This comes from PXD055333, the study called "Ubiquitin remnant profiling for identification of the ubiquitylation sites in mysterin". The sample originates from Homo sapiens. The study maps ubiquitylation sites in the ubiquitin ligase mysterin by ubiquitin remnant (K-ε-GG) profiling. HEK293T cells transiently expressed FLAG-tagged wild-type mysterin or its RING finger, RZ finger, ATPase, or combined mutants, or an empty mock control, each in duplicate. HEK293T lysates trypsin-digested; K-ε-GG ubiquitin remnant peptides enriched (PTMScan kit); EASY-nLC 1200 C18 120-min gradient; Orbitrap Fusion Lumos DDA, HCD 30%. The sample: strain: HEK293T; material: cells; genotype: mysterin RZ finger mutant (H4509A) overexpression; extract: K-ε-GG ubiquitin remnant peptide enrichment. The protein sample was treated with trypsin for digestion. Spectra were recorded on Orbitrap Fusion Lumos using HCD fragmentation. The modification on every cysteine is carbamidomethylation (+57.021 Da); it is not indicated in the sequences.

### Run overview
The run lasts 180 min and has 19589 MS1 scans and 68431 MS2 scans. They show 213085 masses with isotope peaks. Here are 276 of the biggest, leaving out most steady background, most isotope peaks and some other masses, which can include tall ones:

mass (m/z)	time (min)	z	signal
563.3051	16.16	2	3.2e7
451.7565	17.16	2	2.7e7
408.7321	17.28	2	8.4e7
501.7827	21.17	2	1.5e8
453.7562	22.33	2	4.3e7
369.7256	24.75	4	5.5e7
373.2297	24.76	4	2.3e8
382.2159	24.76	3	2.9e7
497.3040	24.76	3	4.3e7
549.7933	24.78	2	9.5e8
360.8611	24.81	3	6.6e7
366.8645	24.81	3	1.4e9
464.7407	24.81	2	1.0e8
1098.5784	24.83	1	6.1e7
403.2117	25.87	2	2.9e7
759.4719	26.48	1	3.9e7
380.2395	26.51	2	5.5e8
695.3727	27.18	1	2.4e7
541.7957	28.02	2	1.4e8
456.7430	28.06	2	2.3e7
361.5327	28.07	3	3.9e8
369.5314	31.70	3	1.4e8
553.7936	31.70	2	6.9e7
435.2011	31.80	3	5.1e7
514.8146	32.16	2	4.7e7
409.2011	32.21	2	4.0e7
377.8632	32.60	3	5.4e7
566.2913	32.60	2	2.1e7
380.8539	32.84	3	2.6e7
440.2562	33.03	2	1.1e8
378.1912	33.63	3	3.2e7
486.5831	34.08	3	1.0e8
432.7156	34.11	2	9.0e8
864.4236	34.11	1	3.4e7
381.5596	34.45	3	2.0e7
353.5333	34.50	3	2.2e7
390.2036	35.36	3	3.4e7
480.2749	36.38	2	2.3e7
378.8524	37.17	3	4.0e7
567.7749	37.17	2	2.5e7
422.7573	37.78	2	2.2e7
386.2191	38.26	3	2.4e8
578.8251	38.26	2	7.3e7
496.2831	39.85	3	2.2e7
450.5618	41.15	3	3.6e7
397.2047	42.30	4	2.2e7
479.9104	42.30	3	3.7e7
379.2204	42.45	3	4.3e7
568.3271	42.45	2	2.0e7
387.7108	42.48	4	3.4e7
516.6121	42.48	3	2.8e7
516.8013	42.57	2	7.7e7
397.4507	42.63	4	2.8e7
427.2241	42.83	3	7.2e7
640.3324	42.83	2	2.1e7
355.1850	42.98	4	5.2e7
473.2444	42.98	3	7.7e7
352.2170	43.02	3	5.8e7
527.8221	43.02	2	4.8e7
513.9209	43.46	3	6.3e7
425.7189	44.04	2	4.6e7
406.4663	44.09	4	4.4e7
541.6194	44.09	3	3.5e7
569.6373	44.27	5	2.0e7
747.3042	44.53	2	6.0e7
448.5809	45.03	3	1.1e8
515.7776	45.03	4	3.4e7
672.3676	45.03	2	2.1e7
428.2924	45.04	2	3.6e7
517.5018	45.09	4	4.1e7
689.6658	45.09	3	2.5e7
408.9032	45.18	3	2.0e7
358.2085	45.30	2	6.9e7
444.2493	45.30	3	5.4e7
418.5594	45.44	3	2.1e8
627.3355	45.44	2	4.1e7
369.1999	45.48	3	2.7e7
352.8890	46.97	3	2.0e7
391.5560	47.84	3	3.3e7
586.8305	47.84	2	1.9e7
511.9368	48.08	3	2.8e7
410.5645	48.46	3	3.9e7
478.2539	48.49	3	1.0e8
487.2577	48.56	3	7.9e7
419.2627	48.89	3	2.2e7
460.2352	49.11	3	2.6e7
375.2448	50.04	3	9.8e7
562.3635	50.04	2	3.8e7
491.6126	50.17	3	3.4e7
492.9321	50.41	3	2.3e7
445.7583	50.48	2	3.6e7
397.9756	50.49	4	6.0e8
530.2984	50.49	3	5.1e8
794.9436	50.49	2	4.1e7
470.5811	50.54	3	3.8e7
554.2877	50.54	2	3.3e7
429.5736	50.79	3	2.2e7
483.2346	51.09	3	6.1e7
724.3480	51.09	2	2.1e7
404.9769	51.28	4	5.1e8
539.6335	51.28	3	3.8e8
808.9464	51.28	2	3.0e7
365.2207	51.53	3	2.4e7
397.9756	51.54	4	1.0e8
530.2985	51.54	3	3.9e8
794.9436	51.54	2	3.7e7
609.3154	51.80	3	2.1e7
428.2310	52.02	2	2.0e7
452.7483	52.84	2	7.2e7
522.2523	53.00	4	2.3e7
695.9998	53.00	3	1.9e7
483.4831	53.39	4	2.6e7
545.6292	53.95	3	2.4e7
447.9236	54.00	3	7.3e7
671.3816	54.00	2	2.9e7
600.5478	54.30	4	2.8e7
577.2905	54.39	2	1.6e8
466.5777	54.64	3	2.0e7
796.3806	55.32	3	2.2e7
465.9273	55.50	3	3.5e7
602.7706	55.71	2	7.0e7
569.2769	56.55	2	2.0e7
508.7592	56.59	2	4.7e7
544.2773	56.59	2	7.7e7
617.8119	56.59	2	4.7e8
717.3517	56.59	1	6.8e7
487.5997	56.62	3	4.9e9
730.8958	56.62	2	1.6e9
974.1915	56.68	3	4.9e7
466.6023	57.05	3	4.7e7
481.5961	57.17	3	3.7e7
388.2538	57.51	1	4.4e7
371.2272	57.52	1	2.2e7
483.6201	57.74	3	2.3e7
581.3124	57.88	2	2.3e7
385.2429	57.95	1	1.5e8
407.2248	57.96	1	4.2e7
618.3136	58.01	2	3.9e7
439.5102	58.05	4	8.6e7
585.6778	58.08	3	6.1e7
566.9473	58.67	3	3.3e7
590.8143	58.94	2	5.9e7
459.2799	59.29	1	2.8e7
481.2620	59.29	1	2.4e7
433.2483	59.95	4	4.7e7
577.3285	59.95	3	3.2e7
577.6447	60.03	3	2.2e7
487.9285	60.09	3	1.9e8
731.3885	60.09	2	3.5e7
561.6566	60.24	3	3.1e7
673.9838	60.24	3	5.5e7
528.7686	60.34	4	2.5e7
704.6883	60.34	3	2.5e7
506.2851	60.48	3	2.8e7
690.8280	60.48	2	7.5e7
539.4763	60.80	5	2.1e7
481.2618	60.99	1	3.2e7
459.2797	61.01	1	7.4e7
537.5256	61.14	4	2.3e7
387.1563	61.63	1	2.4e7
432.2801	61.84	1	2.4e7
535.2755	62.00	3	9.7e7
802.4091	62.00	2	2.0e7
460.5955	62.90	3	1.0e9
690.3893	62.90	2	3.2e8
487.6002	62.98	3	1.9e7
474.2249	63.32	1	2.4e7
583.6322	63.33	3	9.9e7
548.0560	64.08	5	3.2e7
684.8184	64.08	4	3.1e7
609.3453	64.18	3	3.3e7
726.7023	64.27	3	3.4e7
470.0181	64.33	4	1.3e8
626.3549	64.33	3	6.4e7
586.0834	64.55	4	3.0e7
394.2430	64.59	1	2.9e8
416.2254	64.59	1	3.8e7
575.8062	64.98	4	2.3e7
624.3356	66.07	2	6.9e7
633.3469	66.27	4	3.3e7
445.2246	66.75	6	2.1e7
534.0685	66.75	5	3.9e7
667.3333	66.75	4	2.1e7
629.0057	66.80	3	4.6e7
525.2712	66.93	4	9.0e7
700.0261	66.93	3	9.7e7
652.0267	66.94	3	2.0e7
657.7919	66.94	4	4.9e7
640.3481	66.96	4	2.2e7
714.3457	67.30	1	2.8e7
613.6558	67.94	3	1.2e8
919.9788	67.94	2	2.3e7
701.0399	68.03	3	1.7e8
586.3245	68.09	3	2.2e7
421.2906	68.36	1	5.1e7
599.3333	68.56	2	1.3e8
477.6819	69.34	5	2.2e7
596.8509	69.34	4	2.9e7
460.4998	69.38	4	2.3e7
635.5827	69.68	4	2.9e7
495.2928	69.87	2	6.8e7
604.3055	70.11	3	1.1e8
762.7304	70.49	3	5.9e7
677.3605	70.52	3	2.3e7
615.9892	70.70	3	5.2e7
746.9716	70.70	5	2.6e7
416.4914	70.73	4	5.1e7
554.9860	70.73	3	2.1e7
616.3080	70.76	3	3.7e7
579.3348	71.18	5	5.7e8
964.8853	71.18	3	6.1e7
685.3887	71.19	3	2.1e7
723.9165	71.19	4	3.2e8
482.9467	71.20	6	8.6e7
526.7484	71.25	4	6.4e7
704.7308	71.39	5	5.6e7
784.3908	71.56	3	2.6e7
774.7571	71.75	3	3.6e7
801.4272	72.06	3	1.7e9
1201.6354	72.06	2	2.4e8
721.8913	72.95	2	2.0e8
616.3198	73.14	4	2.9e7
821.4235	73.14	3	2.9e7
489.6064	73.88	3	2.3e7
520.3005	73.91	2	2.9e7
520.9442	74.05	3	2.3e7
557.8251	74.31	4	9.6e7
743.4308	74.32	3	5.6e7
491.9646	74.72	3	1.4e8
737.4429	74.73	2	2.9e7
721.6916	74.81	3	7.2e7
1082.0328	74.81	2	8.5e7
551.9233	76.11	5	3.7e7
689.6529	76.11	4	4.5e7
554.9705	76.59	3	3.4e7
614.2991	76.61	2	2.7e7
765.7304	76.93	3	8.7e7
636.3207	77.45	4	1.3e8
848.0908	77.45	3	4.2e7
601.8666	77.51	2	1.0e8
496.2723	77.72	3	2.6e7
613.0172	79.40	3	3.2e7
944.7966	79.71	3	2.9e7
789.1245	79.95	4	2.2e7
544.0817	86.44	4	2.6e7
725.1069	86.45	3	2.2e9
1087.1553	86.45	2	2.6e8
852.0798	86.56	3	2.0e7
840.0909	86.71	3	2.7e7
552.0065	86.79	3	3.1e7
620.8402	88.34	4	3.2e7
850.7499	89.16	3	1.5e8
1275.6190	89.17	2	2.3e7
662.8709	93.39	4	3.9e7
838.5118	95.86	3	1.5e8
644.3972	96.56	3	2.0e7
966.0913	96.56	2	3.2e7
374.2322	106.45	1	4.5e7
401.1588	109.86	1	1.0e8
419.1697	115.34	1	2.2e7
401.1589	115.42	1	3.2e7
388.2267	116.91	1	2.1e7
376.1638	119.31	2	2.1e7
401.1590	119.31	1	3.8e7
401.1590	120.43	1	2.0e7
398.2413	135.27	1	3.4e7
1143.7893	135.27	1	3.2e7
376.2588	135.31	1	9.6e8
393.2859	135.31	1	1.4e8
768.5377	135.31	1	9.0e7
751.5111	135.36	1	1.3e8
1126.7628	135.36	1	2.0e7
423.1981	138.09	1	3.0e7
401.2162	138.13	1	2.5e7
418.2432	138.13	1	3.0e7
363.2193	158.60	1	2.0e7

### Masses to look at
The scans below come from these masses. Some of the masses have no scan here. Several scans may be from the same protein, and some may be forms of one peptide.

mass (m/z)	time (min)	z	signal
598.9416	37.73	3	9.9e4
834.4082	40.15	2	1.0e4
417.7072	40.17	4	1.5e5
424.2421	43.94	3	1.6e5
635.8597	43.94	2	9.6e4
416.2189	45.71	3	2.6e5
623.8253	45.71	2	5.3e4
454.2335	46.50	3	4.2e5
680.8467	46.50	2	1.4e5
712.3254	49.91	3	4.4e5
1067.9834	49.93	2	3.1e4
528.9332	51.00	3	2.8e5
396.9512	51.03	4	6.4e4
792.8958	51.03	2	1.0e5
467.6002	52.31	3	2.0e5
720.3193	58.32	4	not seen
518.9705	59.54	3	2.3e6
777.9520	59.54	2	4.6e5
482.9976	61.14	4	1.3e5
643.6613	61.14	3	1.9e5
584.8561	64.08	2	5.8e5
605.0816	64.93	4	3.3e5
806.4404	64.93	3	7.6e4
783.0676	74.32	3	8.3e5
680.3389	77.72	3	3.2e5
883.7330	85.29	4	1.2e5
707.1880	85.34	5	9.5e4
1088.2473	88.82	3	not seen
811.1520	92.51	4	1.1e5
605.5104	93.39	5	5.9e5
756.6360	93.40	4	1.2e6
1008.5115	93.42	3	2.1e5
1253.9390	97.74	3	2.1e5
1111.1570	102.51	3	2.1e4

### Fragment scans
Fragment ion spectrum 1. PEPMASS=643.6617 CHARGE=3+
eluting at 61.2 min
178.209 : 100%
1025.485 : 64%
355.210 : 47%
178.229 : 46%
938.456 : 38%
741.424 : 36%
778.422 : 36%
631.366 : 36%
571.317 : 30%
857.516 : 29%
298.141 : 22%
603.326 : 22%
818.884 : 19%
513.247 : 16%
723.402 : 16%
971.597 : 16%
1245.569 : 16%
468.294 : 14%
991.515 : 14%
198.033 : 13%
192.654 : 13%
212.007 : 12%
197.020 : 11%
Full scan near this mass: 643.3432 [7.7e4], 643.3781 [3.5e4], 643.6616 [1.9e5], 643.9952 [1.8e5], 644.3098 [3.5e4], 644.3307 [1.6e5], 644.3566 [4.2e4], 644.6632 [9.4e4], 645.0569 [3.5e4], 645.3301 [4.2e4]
Ions assigned:
355.210  y3
468.294  y4
513.247  y8++
571.317  b4
631.366  y5
723.402  b6-H2O
741.424  b6
778.422  y6
938.456  y7
991.515  b8
1025.485  y8
1245.569  y10
Suggested sequence: K(gg)ISQLGYSCFYIHAK
ID confidence: 99%

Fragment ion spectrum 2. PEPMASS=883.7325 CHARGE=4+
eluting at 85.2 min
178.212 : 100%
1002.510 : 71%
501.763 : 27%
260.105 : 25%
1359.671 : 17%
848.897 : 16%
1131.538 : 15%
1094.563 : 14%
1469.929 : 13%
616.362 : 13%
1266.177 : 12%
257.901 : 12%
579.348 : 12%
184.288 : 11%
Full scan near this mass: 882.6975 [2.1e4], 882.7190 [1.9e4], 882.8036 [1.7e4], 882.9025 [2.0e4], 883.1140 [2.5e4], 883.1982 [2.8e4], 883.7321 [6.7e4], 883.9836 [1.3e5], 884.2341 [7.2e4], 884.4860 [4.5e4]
Ions assigned:
260.105  MQ internal
501.763  y9++
616.362  b11++
1002.510  y9
1094.563  y19++
1131.538  y10
1359.671  y12
Suggested sequence: LRGGMQIFVKTLTGK(gg)TITLEVEPSDTIENVK
ID confidence: 40%
Other possibilities: LRGGMQIFVK(gg)TLTGKTITLEVEPSDTIENVK (prob. 15%); anything else (prob. 45%)
The site of the modification is ambiguous.

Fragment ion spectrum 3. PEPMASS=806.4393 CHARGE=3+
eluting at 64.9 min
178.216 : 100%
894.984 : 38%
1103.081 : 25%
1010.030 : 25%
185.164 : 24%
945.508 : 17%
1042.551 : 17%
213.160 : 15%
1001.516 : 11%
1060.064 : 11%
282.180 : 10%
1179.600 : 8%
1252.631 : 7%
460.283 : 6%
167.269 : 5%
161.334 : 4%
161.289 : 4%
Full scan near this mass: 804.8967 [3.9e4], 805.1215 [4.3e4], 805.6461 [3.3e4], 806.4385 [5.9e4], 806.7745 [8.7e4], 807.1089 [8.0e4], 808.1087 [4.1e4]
Ions assigned:
185.164  a2
213.160  b2
282.180  b3-H2O
894.984  y15++
945.508  y7
1001.516  y17-NH3++
1010.030  y17++
1042.551  y8
1103.081  y19++
1179.600  y9
Suggested sequence: VLSVETPLSIQAHPNK(gg)ELAEK
ID confidence: 90%

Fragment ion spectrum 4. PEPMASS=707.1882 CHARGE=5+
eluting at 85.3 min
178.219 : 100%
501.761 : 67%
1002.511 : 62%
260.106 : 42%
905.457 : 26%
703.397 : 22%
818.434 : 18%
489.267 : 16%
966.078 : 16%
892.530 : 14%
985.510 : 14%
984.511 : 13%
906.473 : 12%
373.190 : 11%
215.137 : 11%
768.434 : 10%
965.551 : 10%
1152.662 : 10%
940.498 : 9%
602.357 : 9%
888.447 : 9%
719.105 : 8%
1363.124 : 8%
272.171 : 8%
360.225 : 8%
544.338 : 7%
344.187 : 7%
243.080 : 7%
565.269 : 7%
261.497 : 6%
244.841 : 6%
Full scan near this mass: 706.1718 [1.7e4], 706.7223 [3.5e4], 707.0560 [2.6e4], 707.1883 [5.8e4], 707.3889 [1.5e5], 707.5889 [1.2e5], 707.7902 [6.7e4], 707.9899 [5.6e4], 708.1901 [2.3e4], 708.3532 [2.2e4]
Ions assigned:
215.137  TL internal
260.106  MQ internal
360.225  y3
373.190  MQI internal
489.267  y4
501.761  y9++
602.357  y5
703.397  y6
818.434  y7
905.457  y8
984.511  y9-H2O
985.510  y9-H2O iso1
1002.511  y9
Suggested sequence: LRGGMQIFVK(gg)TLTGKTITLEVEPSDTIENVK
ID confidence: 35%
Other possibilities: LRGGMQIFVKTLTGK(gg)TITLEVEPSDTIENVK (prob. 25%); anything else (prob. 40%)
The site of the modification is ambiguous.

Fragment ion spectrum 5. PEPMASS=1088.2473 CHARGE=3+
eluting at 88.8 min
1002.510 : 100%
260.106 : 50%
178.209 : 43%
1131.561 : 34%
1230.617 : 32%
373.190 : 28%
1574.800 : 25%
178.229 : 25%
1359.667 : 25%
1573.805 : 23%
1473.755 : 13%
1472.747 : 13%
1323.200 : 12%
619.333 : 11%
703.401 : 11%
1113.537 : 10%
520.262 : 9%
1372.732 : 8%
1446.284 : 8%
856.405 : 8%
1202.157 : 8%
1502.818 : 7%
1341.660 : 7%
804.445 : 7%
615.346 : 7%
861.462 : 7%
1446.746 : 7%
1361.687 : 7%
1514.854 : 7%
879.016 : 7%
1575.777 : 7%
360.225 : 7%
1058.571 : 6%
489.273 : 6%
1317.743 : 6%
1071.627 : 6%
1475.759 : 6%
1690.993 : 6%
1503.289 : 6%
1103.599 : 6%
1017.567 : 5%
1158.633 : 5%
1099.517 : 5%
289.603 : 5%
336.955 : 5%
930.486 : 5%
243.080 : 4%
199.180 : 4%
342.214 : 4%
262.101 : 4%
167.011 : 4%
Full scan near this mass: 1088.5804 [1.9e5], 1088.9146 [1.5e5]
Ions assigned:
260.106  MQ internal
342.214  y3-H2O
360.225  y3
373.190  MQI internal
489.273  y4
520.262  MQIF internal
703.401  y6
861.462  b8
1002.510  y9
1058.571  b10-NH3
1113.537  y10-H2O
1131.561  y10
1158.633  b11-H2O
1230.617  y11
1341.660  y12-H2O
1359.667  y12
1472.747  y13
1473.755  y13 iso1
1573.805  y14
1574.800  y14 iso1
Suggested sequence: GGMQIFVKTLTGK(gg)TITLEVEPSDTIENVK
ID confidence: 85%
Other possibilities: anything else (prob. 15%)

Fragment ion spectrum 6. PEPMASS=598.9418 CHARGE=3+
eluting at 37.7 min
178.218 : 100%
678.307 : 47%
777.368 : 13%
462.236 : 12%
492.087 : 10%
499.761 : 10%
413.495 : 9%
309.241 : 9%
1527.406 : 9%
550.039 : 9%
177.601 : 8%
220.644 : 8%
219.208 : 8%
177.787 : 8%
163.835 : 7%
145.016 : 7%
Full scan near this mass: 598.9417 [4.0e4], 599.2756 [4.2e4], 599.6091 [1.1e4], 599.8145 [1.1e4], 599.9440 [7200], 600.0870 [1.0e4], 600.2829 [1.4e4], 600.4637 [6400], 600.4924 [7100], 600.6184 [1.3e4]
Ions assigned:
462.236  y4
678.307  y6
777.368  y7
Suggested sequence: ESSQENK(gg)TVSEAESR
ID confidence: 60%
Other possibilities: anything else (prob. 40%)

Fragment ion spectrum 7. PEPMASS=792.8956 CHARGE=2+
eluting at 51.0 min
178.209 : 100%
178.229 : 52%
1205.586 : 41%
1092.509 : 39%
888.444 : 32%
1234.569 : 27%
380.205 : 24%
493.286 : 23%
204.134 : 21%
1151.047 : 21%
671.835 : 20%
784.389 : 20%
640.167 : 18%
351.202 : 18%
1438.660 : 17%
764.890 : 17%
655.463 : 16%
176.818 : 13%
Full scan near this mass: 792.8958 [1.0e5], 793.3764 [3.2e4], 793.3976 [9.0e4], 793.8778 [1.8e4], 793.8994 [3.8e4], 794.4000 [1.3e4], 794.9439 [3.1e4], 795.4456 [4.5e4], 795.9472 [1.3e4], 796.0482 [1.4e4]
Ions assigned:
204.134  y2
351.202  y3
380.205  b2
493.286  b3
671.835  y12++
784.389  prec-NH3++
1092.509  y10
1205.586  y11
1234.569  b10
1438.660  b12
Suggested sequence: K(gg)HLTSMATSYFGK
ID confidence: 99%

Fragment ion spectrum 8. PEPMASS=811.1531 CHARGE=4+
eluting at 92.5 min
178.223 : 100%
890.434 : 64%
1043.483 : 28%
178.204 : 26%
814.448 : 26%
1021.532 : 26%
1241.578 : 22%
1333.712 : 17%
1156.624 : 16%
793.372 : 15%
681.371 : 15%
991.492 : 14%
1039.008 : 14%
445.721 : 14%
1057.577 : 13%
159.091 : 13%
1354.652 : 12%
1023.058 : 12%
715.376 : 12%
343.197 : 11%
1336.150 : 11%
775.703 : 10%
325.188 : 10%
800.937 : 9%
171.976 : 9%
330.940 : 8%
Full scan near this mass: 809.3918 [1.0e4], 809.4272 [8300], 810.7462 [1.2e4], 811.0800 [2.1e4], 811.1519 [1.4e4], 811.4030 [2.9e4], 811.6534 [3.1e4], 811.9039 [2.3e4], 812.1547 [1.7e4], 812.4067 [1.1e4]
Ions assigned:
325.188  b4-H2O
343.197  b4
445.721  y7++
715.376  PK(gg)FID internal
793.372  y6
814.448  PK(gg)FIDV internal
890.434  y7
991.492  y8
1043.483  y17++
1057.577  b9
1156.624  b10
1241.578  y10
1354.652  y11
Suggested sequence: AGLTPK(gg)FIDVPTLCEMLSYTPSSSK(gg)DR
ID confidence: 40%
Other possibilities: anything else (prob. 60%)

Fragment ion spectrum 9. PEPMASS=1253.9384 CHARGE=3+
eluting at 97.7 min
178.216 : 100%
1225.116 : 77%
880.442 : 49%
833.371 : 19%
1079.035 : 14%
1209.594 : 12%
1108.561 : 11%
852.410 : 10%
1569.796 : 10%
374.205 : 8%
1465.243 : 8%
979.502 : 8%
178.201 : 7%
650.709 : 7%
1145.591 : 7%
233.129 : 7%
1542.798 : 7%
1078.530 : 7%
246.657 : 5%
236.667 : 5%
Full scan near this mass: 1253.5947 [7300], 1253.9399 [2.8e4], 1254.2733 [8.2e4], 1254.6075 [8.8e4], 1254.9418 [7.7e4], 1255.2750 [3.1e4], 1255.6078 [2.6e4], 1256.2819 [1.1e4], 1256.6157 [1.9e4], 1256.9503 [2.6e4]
Ions assigned:
374.205  PYL internal
833.371  b7
880.442  y8
979.502  y9
1078.530  y18++
1079.035  y18++ iso1
1108.561  y10
1209.594  y11
1225.116  y21++
Suggested sequence: SQEDPYLSIYDPPVPDFTIMK(gg)TEVPGSVTEYK
ID confidence: 60%
Other possibilities: anything else (prob. 40%)

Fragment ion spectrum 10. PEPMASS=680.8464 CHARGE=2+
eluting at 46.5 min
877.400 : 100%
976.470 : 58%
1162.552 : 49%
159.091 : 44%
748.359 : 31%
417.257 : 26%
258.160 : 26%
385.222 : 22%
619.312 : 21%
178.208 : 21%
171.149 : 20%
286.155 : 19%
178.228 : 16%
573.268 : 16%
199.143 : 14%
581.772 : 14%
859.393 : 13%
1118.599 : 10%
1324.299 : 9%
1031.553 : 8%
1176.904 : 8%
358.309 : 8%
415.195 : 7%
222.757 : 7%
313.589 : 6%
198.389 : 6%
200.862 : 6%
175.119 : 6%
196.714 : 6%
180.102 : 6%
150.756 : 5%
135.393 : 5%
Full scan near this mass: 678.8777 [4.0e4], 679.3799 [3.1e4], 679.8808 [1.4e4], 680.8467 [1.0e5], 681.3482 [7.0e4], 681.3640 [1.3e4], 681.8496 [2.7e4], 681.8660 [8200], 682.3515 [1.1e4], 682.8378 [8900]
Ions assigned:
159.091  immonium W
171.149  a2
175.119  y1
199.143  b2
258.160  VW-CO internal
286.155  VW internal
385.222  b3
415.195  WVE internal
417.257  y2
573.268  y8-NH3++
581.772  y8++
619.312  y4
748.359  y5
859.393  y6-H2O
877.400  y6
976.470  y7
1162.552  y8
Suggested sequence: VVWVEESDK(gg)R
ID confidence: 99%

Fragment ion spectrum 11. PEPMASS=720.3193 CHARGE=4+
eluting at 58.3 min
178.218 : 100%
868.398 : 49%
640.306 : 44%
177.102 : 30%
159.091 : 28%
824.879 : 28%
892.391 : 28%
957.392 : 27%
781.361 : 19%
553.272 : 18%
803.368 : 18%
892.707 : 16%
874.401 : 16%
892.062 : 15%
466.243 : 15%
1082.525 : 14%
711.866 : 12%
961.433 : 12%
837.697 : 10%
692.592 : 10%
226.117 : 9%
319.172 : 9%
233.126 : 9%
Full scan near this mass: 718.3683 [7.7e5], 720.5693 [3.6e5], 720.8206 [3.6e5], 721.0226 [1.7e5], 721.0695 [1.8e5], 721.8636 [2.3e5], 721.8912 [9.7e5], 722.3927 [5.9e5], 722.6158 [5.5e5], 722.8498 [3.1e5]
Ions assigned:
159.091  immonium W
177.102  a2
319.172  y3
466.243  y4
553.272  y5
640.306  y6
781.361  y13++
803.368  y7
824.879  y14++
837.697  y22+++
868.398  y15++
874.401  y8
892.062  y23+++
892.391  y23+++ iso1
957.392  b9
961.433  y16++
Suggested sequence: GFYDKDSSGWSSSK(gg)DKDAYSSFGSR
ID confidence: 55%
Other possibilities: GFYDKDSSGWSSSKDK(gg)DAYSSFGSR (prob. 40%)
The site of the modification is ambiguous.

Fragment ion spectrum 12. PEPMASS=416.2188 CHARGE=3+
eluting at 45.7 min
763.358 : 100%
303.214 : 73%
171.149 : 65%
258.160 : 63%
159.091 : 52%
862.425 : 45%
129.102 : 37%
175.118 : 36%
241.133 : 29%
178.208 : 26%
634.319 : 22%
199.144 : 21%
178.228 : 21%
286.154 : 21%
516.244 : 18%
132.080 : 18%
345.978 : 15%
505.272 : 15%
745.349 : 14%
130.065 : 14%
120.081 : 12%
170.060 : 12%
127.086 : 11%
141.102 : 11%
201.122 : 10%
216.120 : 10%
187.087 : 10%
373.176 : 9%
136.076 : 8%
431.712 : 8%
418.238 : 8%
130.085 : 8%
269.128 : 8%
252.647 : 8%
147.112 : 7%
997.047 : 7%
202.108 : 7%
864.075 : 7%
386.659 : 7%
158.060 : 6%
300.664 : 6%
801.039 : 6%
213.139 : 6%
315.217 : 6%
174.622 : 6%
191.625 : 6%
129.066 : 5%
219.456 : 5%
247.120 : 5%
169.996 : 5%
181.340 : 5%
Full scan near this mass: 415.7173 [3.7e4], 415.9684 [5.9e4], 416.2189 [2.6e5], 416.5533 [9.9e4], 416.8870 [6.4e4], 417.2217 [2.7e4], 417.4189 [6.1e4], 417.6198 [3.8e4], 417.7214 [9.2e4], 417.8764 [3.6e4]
Relative to scan 10, the neutral mass is about 114.04 Da lighter. The peaks in common include scan 10's b2 and y1. Shifted by that mass: scan 10's y2 to 303.214, y4 to 505.272, y5 to 634.319, y6 to 763.358, y7 to 862.425.
Ions assigned:
159.091  immonium W
171.149  a2
175.118  y1
199.144  b2
258.160  VW-CO internal
286.154  VW internal
303.214  y2
373.176  y6-H2O++
418.238  y3
431.712  y7++
505.272  y4
516.244  y8-NH3++
634.319  y5
745.349  y6-H2O
763.358  y6
862.425  y7
Suggested sequence: VVWVEESDKR
ID confidence: 99%

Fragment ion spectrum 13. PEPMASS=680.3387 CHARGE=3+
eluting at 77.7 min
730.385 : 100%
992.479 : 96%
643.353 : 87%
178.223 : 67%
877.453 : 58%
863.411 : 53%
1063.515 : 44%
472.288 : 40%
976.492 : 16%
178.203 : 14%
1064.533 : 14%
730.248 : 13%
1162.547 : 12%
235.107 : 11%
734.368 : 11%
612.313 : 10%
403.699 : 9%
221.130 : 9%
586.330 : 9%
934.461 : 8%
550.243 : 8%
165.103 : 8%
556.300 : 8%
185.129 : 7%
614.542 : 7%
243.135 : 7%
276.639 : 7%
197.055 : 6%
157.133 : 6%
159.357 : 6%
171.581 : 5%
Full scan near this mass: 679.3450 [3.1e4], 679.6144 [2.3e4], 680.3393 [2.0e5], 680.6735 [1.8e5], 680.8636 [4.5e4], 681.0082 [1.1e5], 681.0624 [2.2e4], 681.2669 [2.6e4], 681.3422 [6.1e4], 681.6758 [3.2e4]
Ions assigned:
157.133  AL-CO internal
185.129  AL internal
235.107  FS internal
243.135  LE internal
472.288  y4
550.243  b3
586.330  y5
643.353  y6
730.385  y7
734.368  b5
863.411  b6
877.453  y8
976.492  b7
992.479  y9
1063.515  y10
1162.547  b9
Suggested sequence: FCK(gg)ALEIADFSGNPLSR
ID confidence: 99%

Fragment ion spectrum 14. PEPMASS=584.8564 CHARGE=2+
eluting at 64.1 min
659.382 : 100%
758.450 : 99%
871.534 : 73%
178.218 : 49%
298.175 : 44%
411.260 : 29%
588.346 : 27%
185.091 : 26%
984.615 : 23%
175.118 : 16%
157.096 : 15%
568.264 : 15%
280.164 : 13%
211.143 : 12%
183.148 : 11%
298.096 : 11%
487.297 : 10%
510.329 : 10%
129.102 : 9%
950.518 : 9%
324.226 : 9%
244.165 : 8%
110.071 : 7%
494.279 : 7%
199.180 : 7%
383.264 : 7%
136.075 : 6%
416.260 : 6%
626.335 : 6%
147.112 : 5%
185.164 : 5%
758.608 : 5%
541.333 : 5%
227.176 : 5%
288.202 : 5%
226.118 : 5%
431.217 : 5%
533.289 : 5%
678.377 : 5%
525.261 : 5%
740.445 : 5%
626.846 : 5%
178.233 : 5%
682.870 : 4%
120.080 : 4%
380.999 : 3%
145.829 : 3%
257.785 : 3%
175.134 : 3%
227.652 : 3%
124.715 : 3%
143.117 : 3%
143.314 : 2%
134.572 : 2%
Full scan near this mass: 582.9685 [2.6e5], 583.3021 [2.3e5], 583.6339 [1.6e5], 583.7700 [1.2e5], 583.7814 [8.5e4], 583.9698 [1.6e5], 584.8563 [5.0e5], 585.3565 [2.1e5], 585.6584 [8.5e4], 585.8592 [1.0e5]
Ions assigned:
157.096  a2
175.118  y1
183.148  PI-CO internal
185.091  b2
199.180  IL-CO internal
211.143  PI internal
227.176  IL internal
280.164  b3-H2O
298.175  b3
324.226  PIL internal
383.264  a4
411.260  b4
416.260  y4
487.297  y5
510.329  b5
541.333  y11++
588.346  y6
659.382  y7
740.445  y8-H2O
758.450  y8
871.534  y9
984.615  y10
Suggested sequence: SPILVATAVAAR
ID confidence: 99%

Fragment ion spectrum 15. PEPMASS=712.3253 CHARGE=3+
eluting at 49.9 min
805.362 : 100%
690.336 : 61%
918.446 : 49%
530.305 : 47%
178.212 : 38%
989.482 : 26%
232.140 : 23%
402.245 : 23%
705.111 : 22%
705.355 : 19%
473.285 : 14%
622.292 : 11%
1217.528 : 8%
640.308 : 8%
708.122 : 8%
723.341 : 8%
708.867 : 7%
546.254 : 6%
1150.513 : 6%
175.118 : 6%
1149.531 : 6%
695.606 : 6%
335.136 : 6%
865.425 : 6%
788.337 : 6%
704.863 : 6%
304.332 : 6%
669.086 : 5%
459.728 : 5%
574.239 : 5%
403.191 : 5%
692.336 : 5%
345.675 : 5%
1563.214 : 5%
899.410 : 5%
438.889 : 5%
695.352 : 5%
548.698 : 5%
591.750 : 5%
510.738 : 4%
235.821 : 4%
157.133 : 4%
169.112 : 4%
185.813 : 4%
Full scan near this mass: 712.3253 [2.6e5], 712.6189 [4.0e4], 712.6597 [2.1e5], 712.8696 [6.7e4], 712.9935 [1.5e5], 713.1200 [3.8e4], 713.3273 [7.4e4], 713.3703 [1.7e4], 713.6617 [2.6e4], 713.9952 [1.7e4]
Ions assigned:
175.118  y1
232.140  y2
345.675  y7++
402.245  y4
403.191  y8++
459.728  y9++
473.285  y5
530.305  y6
622.292  b5-H2O
640.308  b5
690.336  y7
723.341  b6-H2O
788.337  y8-NH3
805.362  y8
899.410  b8
918.446  y9
989.482  y10
1149.531  y11
1217.528  b11
Suggested sequence: EGPNK(gg)TGTSCALDCGAGIGR
ID confidence: 99%

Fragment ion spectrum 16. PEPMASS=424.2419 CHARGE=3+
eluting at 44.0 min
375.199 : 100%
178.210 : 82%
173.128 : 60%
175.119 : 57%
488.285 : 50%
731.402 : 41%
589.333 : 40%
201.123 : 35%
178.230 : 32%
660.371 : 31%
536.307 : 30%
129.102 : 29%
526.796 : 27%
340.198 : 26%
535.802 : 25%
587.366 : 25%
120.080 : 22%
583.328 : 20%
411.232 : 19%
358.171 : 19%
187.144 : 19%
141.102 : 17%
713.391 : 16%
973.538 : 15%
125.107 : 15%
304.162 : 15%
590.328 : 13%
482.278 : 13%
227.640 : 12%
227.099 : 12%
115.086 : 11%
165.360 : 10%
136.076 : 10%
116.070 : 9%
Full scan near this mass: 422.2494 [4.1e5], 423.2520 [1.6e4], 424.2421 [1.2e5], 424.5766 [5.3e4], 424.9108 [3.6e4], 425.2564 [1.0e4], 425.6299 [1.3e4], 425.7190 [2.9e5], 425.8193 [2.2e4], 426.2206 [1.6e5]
Ions assigned:
173.128  a2
175.119  y1
201.123  b2
304.162  y2
340.198  PK(gg) internal
358.171  y3-NH3
375.199  y3
411.232  PK(gg)A internal
488.285  y4
526.796  y9-H2O++
535.802  y9++
536.307  y9++ iso1
589.333  y5
660.371  y6
713.391  y7-H2O
731.402  y7
973.538  y8
Suggested sequence: LSPK(gg)AATLAER
ID confidence: 99%

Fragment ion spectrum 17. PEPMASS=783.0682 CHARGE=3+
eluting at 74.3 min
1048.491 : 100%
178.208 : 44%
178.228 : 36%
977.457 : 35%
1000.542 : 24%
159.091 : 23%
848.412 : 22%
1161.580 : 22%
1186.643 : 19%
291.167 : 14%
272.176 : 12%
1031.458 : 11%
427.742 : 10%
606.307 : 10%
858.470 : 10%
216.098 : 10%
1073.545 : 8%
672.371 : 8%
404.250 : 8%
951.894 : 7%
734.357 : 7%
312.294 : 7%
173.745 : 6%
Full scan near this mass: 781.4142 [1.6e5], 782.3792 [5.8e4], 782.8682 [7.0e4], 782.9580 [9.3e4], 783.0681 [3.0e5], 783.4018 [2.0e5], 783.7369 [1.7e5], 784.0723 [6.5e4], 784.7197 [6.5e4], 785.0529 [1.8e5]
Ions assigned:
159.091  immonium W
216.098  SQ internal
291.167  y3
404.250  y4
427.742  b7-H2O++
606.307  y6
672.371  b5
734.357  y7
848.412  y8
977.457  y9
1000.542  b8
1031.458  y10-NH3
1048.491  y10
1161.580  y11
1186.643  b9
Suggested sequence: ISQK(gg)TLSQWIAENQDSLGSK
ID confidence: 99%

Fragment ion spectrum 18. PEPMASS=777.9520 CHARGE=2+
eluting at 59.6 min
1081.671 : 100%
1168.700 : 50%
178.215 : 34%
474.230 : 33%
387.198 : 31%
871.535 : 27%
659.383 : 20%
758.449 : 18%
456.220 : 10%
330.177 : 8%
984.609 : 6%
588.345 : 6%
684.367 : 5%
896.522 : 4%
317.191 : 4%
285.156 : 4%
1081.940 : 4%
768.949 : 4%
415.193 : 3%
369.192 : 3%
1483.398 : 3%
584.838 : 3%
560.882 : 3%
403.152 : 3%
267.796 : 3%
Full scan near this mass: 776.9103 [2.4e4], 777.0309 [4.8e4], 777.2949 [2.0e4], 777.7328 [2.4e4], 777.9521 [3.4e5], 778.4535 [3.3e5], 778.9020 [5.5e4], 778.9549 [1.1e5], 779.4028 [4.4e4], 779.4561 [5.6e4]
Relative to scan 14, this peptide measures about 386.19 Da heavier. Shared peaks include scan 14's y6, y7, y8, y9 and y10. Moved by the same mass: that scan's b3 to 684.367 (b6 here), b5 to 896.522 (b8 here).
Ions assigned:
317.191  y3
330.177  K(gg)S internal
369.192  b3-H2O
387.198  b3
456.220  b4-H2O
474.230  b4
588.345  y6
659.383  y7
684.367  b6
758.449  y8
768.949  prec-H2O++
871.535  y9
896.522  b8
984.609  y10
1081.671  y11
1168.700  y12
Suggested sequence: SGK(gg)SPILVATAVAAR
ID confidence: 99%

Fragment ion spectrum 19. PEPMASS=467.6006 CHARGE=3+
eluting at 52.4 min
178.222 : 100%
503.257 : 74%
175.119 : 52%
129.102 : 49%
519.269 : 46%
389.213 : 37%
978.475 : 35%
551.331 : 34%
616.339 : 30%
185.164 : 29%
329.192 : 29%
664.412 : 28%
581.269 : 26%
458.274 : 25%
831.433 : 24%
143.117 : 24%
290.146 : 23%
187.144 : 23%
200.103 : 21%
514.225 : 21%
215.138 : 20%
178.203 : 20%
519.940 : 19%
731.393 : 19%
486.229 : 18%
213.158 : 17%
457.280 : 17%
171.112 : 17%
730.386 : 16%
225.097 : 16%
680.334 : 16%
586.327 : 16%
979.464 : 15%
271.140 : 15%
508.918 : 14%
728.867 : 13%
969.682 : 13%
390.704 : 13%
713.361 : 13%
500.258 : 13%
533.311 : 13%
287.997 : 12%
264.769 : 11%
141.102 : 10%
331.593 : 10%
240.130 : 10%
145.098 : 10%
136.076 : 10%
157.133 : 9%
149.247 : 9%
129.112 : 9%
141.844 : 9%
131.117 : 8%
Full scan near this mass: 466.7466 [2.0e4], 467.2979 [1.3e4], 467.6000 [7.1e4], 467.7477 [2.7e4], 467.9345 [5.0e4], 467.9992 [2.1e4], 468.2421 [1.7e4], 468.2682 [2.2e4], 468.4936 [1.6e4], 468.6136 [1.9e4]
Ions assigned:
175.119  y1
187.144  a2
215.138  b2
290.146  y2
389.213  y3
457.280  b3
486.229  y4-NH3
503.257  y4
616.339  y5
713.361  y6-NH3
730.386  y6
831.433  y7
Suggested sequence: LTK(gg)LTNLNVDR
ID confidence: 99%

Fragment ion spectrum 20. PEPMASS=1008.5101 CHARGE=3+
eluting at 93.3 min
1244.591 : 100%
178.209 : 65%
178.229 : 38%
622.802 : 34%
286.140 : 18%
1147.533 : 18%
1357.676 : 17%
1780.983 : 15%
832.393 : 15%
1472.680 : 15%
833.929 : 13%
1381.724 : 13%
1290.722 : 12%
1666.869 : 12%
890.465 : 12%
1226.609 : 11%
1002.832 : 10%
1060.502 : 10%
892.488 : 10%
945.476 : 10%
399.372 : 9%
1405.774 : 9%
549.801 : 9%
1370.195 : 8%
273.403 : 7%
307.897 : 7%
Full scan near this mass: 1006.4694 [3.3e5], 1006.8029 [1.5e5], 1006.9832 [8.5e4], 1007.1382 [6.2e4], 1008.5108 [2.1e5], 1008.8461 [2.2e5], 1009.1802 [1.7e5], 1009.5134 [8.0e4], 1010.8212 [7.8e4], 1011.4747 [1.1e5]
Ions assigned:
286.140  b3
622.802  y10++
832.393  y6
833.929  b14++
890.465  b15++
945.476  y7
1002.832  prec-NH3+++
1060.502  y8
1147.533  y9
1244.591  y10
1290.722  b11
1357.676  y11
1472.680  y12
1666.869  b14
Suggested sequence: GLDISNVK(gg)HVINFDLPSDIEEYVHR
ID confidence: 90%

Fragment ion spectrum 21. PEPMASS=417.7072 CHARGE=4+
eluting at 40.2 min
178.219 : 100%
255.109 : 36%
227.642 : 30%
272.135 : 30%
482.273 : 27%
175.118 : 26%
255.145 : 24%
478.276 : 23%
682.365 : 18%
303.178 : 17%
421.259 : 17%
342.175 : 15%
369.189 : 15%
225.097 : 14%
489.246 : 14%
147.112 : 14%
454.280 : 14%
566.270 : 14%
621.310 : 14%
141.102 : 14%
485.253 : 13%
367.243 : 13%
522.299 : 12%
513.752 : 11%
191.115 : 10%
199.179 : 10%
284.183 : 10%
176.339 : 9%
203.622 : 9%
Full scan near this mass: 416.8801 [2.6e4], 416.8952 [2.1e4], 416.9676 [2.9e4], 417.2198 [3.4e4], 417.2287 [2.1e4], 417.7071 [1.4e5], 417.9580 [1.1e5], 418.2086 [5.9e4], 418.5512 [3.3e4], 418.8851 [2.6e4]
Ions assigned:
255.109  b2-NH3
255.145  y2
272.135  b2
342.175  y3
367.243  RPL internal
369.189  b3
454.280  a4
482.273  b4
489.246  y4
Suggested sequence: DRPLCK(gg)SHAFSHV
ID confidence: 99%

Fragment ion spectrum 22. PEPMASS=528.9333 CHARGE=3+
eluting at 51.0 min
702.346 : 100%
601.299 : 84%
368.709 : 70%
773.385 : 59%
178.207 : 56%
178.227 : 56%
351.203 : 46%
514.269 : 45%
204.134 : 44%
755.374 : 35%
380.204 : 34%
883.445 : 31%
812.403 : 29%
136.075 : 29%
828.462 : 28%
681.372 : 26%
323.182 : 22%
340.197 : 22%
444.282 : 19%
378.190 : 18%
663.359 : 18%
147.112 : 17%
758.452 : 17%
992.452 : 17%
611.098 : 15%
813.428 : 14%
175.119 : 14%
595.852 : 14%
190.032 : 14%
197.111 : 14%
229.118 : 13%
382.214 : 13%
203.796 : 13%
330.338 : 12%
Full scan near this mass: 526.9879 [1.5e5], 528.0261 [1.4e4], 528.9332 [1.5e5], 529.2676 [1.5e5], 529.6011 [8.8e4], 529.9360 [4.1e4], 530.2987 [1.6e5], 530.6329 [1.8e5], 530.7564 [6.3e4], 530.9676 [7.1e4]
The same neutral mass as scan 7, in a different charge state and at about the same time. Recurring here: that scan's b2, y2 and y3.
Ions assigned:
136.075  immonium Y
147.112  y1
204.134  y2
351.203  y3
378.190  y7-H2O++
380.204  b2
514.269  y4
601.299  y5
663.359  b5-H2O
681.372  b5
702.346  y6
755.374  y7-H2O
773.385  y7
812.403  b6
883.445  b7
Suggested sequence: K(gg)HLTSMATSYFGK
ID confidence: 99%

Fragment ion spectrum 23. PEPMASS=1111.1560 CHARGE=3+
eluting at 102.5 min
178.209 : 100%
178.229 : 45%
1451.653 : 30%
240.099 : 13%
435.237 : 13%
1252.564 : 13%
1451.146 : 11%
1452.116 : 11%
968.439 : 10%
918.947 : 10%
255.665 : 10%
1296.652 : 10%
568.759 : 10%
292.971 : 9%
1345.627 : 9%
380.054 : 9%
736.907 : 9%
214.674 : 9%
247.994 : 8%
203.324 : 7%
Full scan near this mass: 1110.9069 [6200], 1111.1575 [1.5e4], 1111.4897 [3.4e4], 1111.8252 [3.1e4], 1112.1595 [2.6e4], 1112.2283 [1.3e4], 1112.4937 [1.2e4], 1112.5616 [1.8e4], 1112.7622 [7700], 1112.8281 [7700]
Ions assigned:
435.237  y3
1252.564  y20++
1296.652  y9
1451.146  y24++
1451.653  y24++ iso1
Suggested sequence: (ac)-MEQPGQDPTSDDVMDSFLEK(gg)FQSQPYR
ID confidence: 60%
Other possibilities: anything else (prob. 40%)

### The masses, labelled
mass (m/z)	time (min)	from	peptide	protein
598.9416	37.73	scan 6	ESSQENK(gg)TVSEAESR (uncertain)	TVP23B (or a close relative), if the peptide is right
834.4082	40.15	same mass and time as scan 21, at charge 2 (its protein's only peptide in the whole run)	DRPLCK(gg)SHAFSHV	PDLIM7 (rests on one peptide)
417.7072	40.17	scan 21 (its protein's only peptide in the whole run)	DRPLCK(gg)SHAFSHV	PDLIM7 (rests on one peptide)
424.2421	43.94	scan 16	LSPK(gg)AATLAER	SERPINH1
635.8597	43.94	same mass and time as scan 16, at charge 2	LSPK(gg)AATLAER	SERPINH1
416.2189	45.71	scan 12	VVWVEESDKR	DDX3X
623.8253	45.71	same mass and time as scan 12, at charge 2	VVWVEESDKR	DDX3X
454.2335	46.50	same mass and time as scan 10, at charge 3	VVWVEESDK(gg)R	DDX3X
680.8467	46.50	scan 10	VVWVEESDK(gg)R	DDX3X
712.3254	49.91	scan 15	EGPNK(gg)TGTSCALDCGAGIGR	NTMT1
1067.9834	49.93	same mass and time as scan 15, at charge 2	EGPNK(gg)TGTSCALDCGAGIGR	NTMT1
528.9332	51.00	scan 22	K(gg)HLTSMATSYFGK	TVP23B (or a close relative)
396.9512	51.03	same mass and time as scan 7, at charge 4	K(gg)HLTSMATSYFGK	TVP23B (or a close relative)
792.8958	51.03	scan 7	K(gg)HLTSMATSYFGK	TVP23B (or a close relative)
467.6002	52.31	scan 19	LTK(gg)LTNLNVDR	SCRIB
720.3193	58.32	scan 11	GFYDKDSSGWSSSK(gg)DKDAYSSFGSR (site uncertain)	DDX3X
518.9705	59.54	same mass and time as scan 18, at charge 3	SGK(gg)SPILVATAVAAR	DDX3X (or a close relative)
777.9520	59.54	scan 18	SGK(gg)SPILVATAVAAR	DDX3X (or a close relative)
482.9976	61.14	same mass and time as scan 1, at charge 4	K(gg)ISQLGYSCFYIHAK	DDX6
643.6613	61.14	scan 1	K(gg)ISQLGYSCFYIHAK	DDX6
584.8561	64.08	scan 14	SPILVATAVAAR	DDX3X (or a close relative)
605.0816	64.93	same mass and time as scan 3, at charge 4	VLSVETPLSIQAHPNK(gg)ELAEK	MPI
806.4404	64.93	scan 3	VLSVETPLSIQAHPNK(gg)ELAEK	MPI
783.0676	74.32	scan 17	ISQK(gg)TLSQWIAENQDSLGSK	MPI
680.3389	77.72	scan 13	FCK(gg)ALEIADFSGNPLSR	SCRIB
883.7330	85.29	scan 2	LRGGMQIFVKTLTGK(gg)TITLEVEPSDTIENVK (only a guess)	UBC (or a close relative), if the peptide is right
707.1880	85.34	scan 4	LRGGMQIFVK(gg)TLTGKTITLEVEPSDTIENVK (only a guess)	UBC (or a close relative), if the peptide is right
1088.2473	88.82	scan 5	GGMQIFVKTLTGK(gg)TITLEVEPSDTIENVK	UBC (or a close relative)
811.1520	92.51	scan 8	AGLTPK(gg)FIDVPTLCEMLSYTPSSSK(gg)DR (only a guess)	MPI, if the peptide is right
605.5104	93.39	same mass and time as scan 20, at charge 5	GLDISNVK(gg)HVINFDLPSDIEEYVHR	DDX3X
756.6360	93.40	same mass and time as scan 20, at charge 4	GLDISNVK(gg)HVINFDLPSDIEEYVHR	DDX3X
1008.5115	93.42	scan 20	GLDISNVK(gg)HVINFDLPSDIEEYVHR	DDX3X
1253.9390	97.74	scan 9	SQEDPYLSIYDPPVPDFTIMK(gg)TEVPGSVTEYK (uncertain)	MPI, if the peptide is right
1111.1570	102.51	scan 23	(ac)-MEQPGQDPTSDDVMDSFLEK(gg)FQSQPYR (uncertain)	TTC4, if the peptide is right

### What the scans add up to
- Scans 3 and 17: 2 peptides of Mannose-6-phosphate isomerase (MPI, P34949). These scans cover residues 66-85 and 100-120 of its 423 residues. Scans 8 and 9 may belong here too.
- Scans 10, 11, 12, 14, 18 and 20: 5 peptides of ATP-dependent RNA helicase DDX3X (DDX3X, O00571). These scans cover residues 51-75, 419-428 and 489-528 of its 662 residues. 2 of the peptides could also come from a close relative.
- Scans 13 and 19: 2 peptides of Protein scribble homolog (SCRIB, Q14160). These scans cover residues 103-119 and 311-321 of its 1655 residues.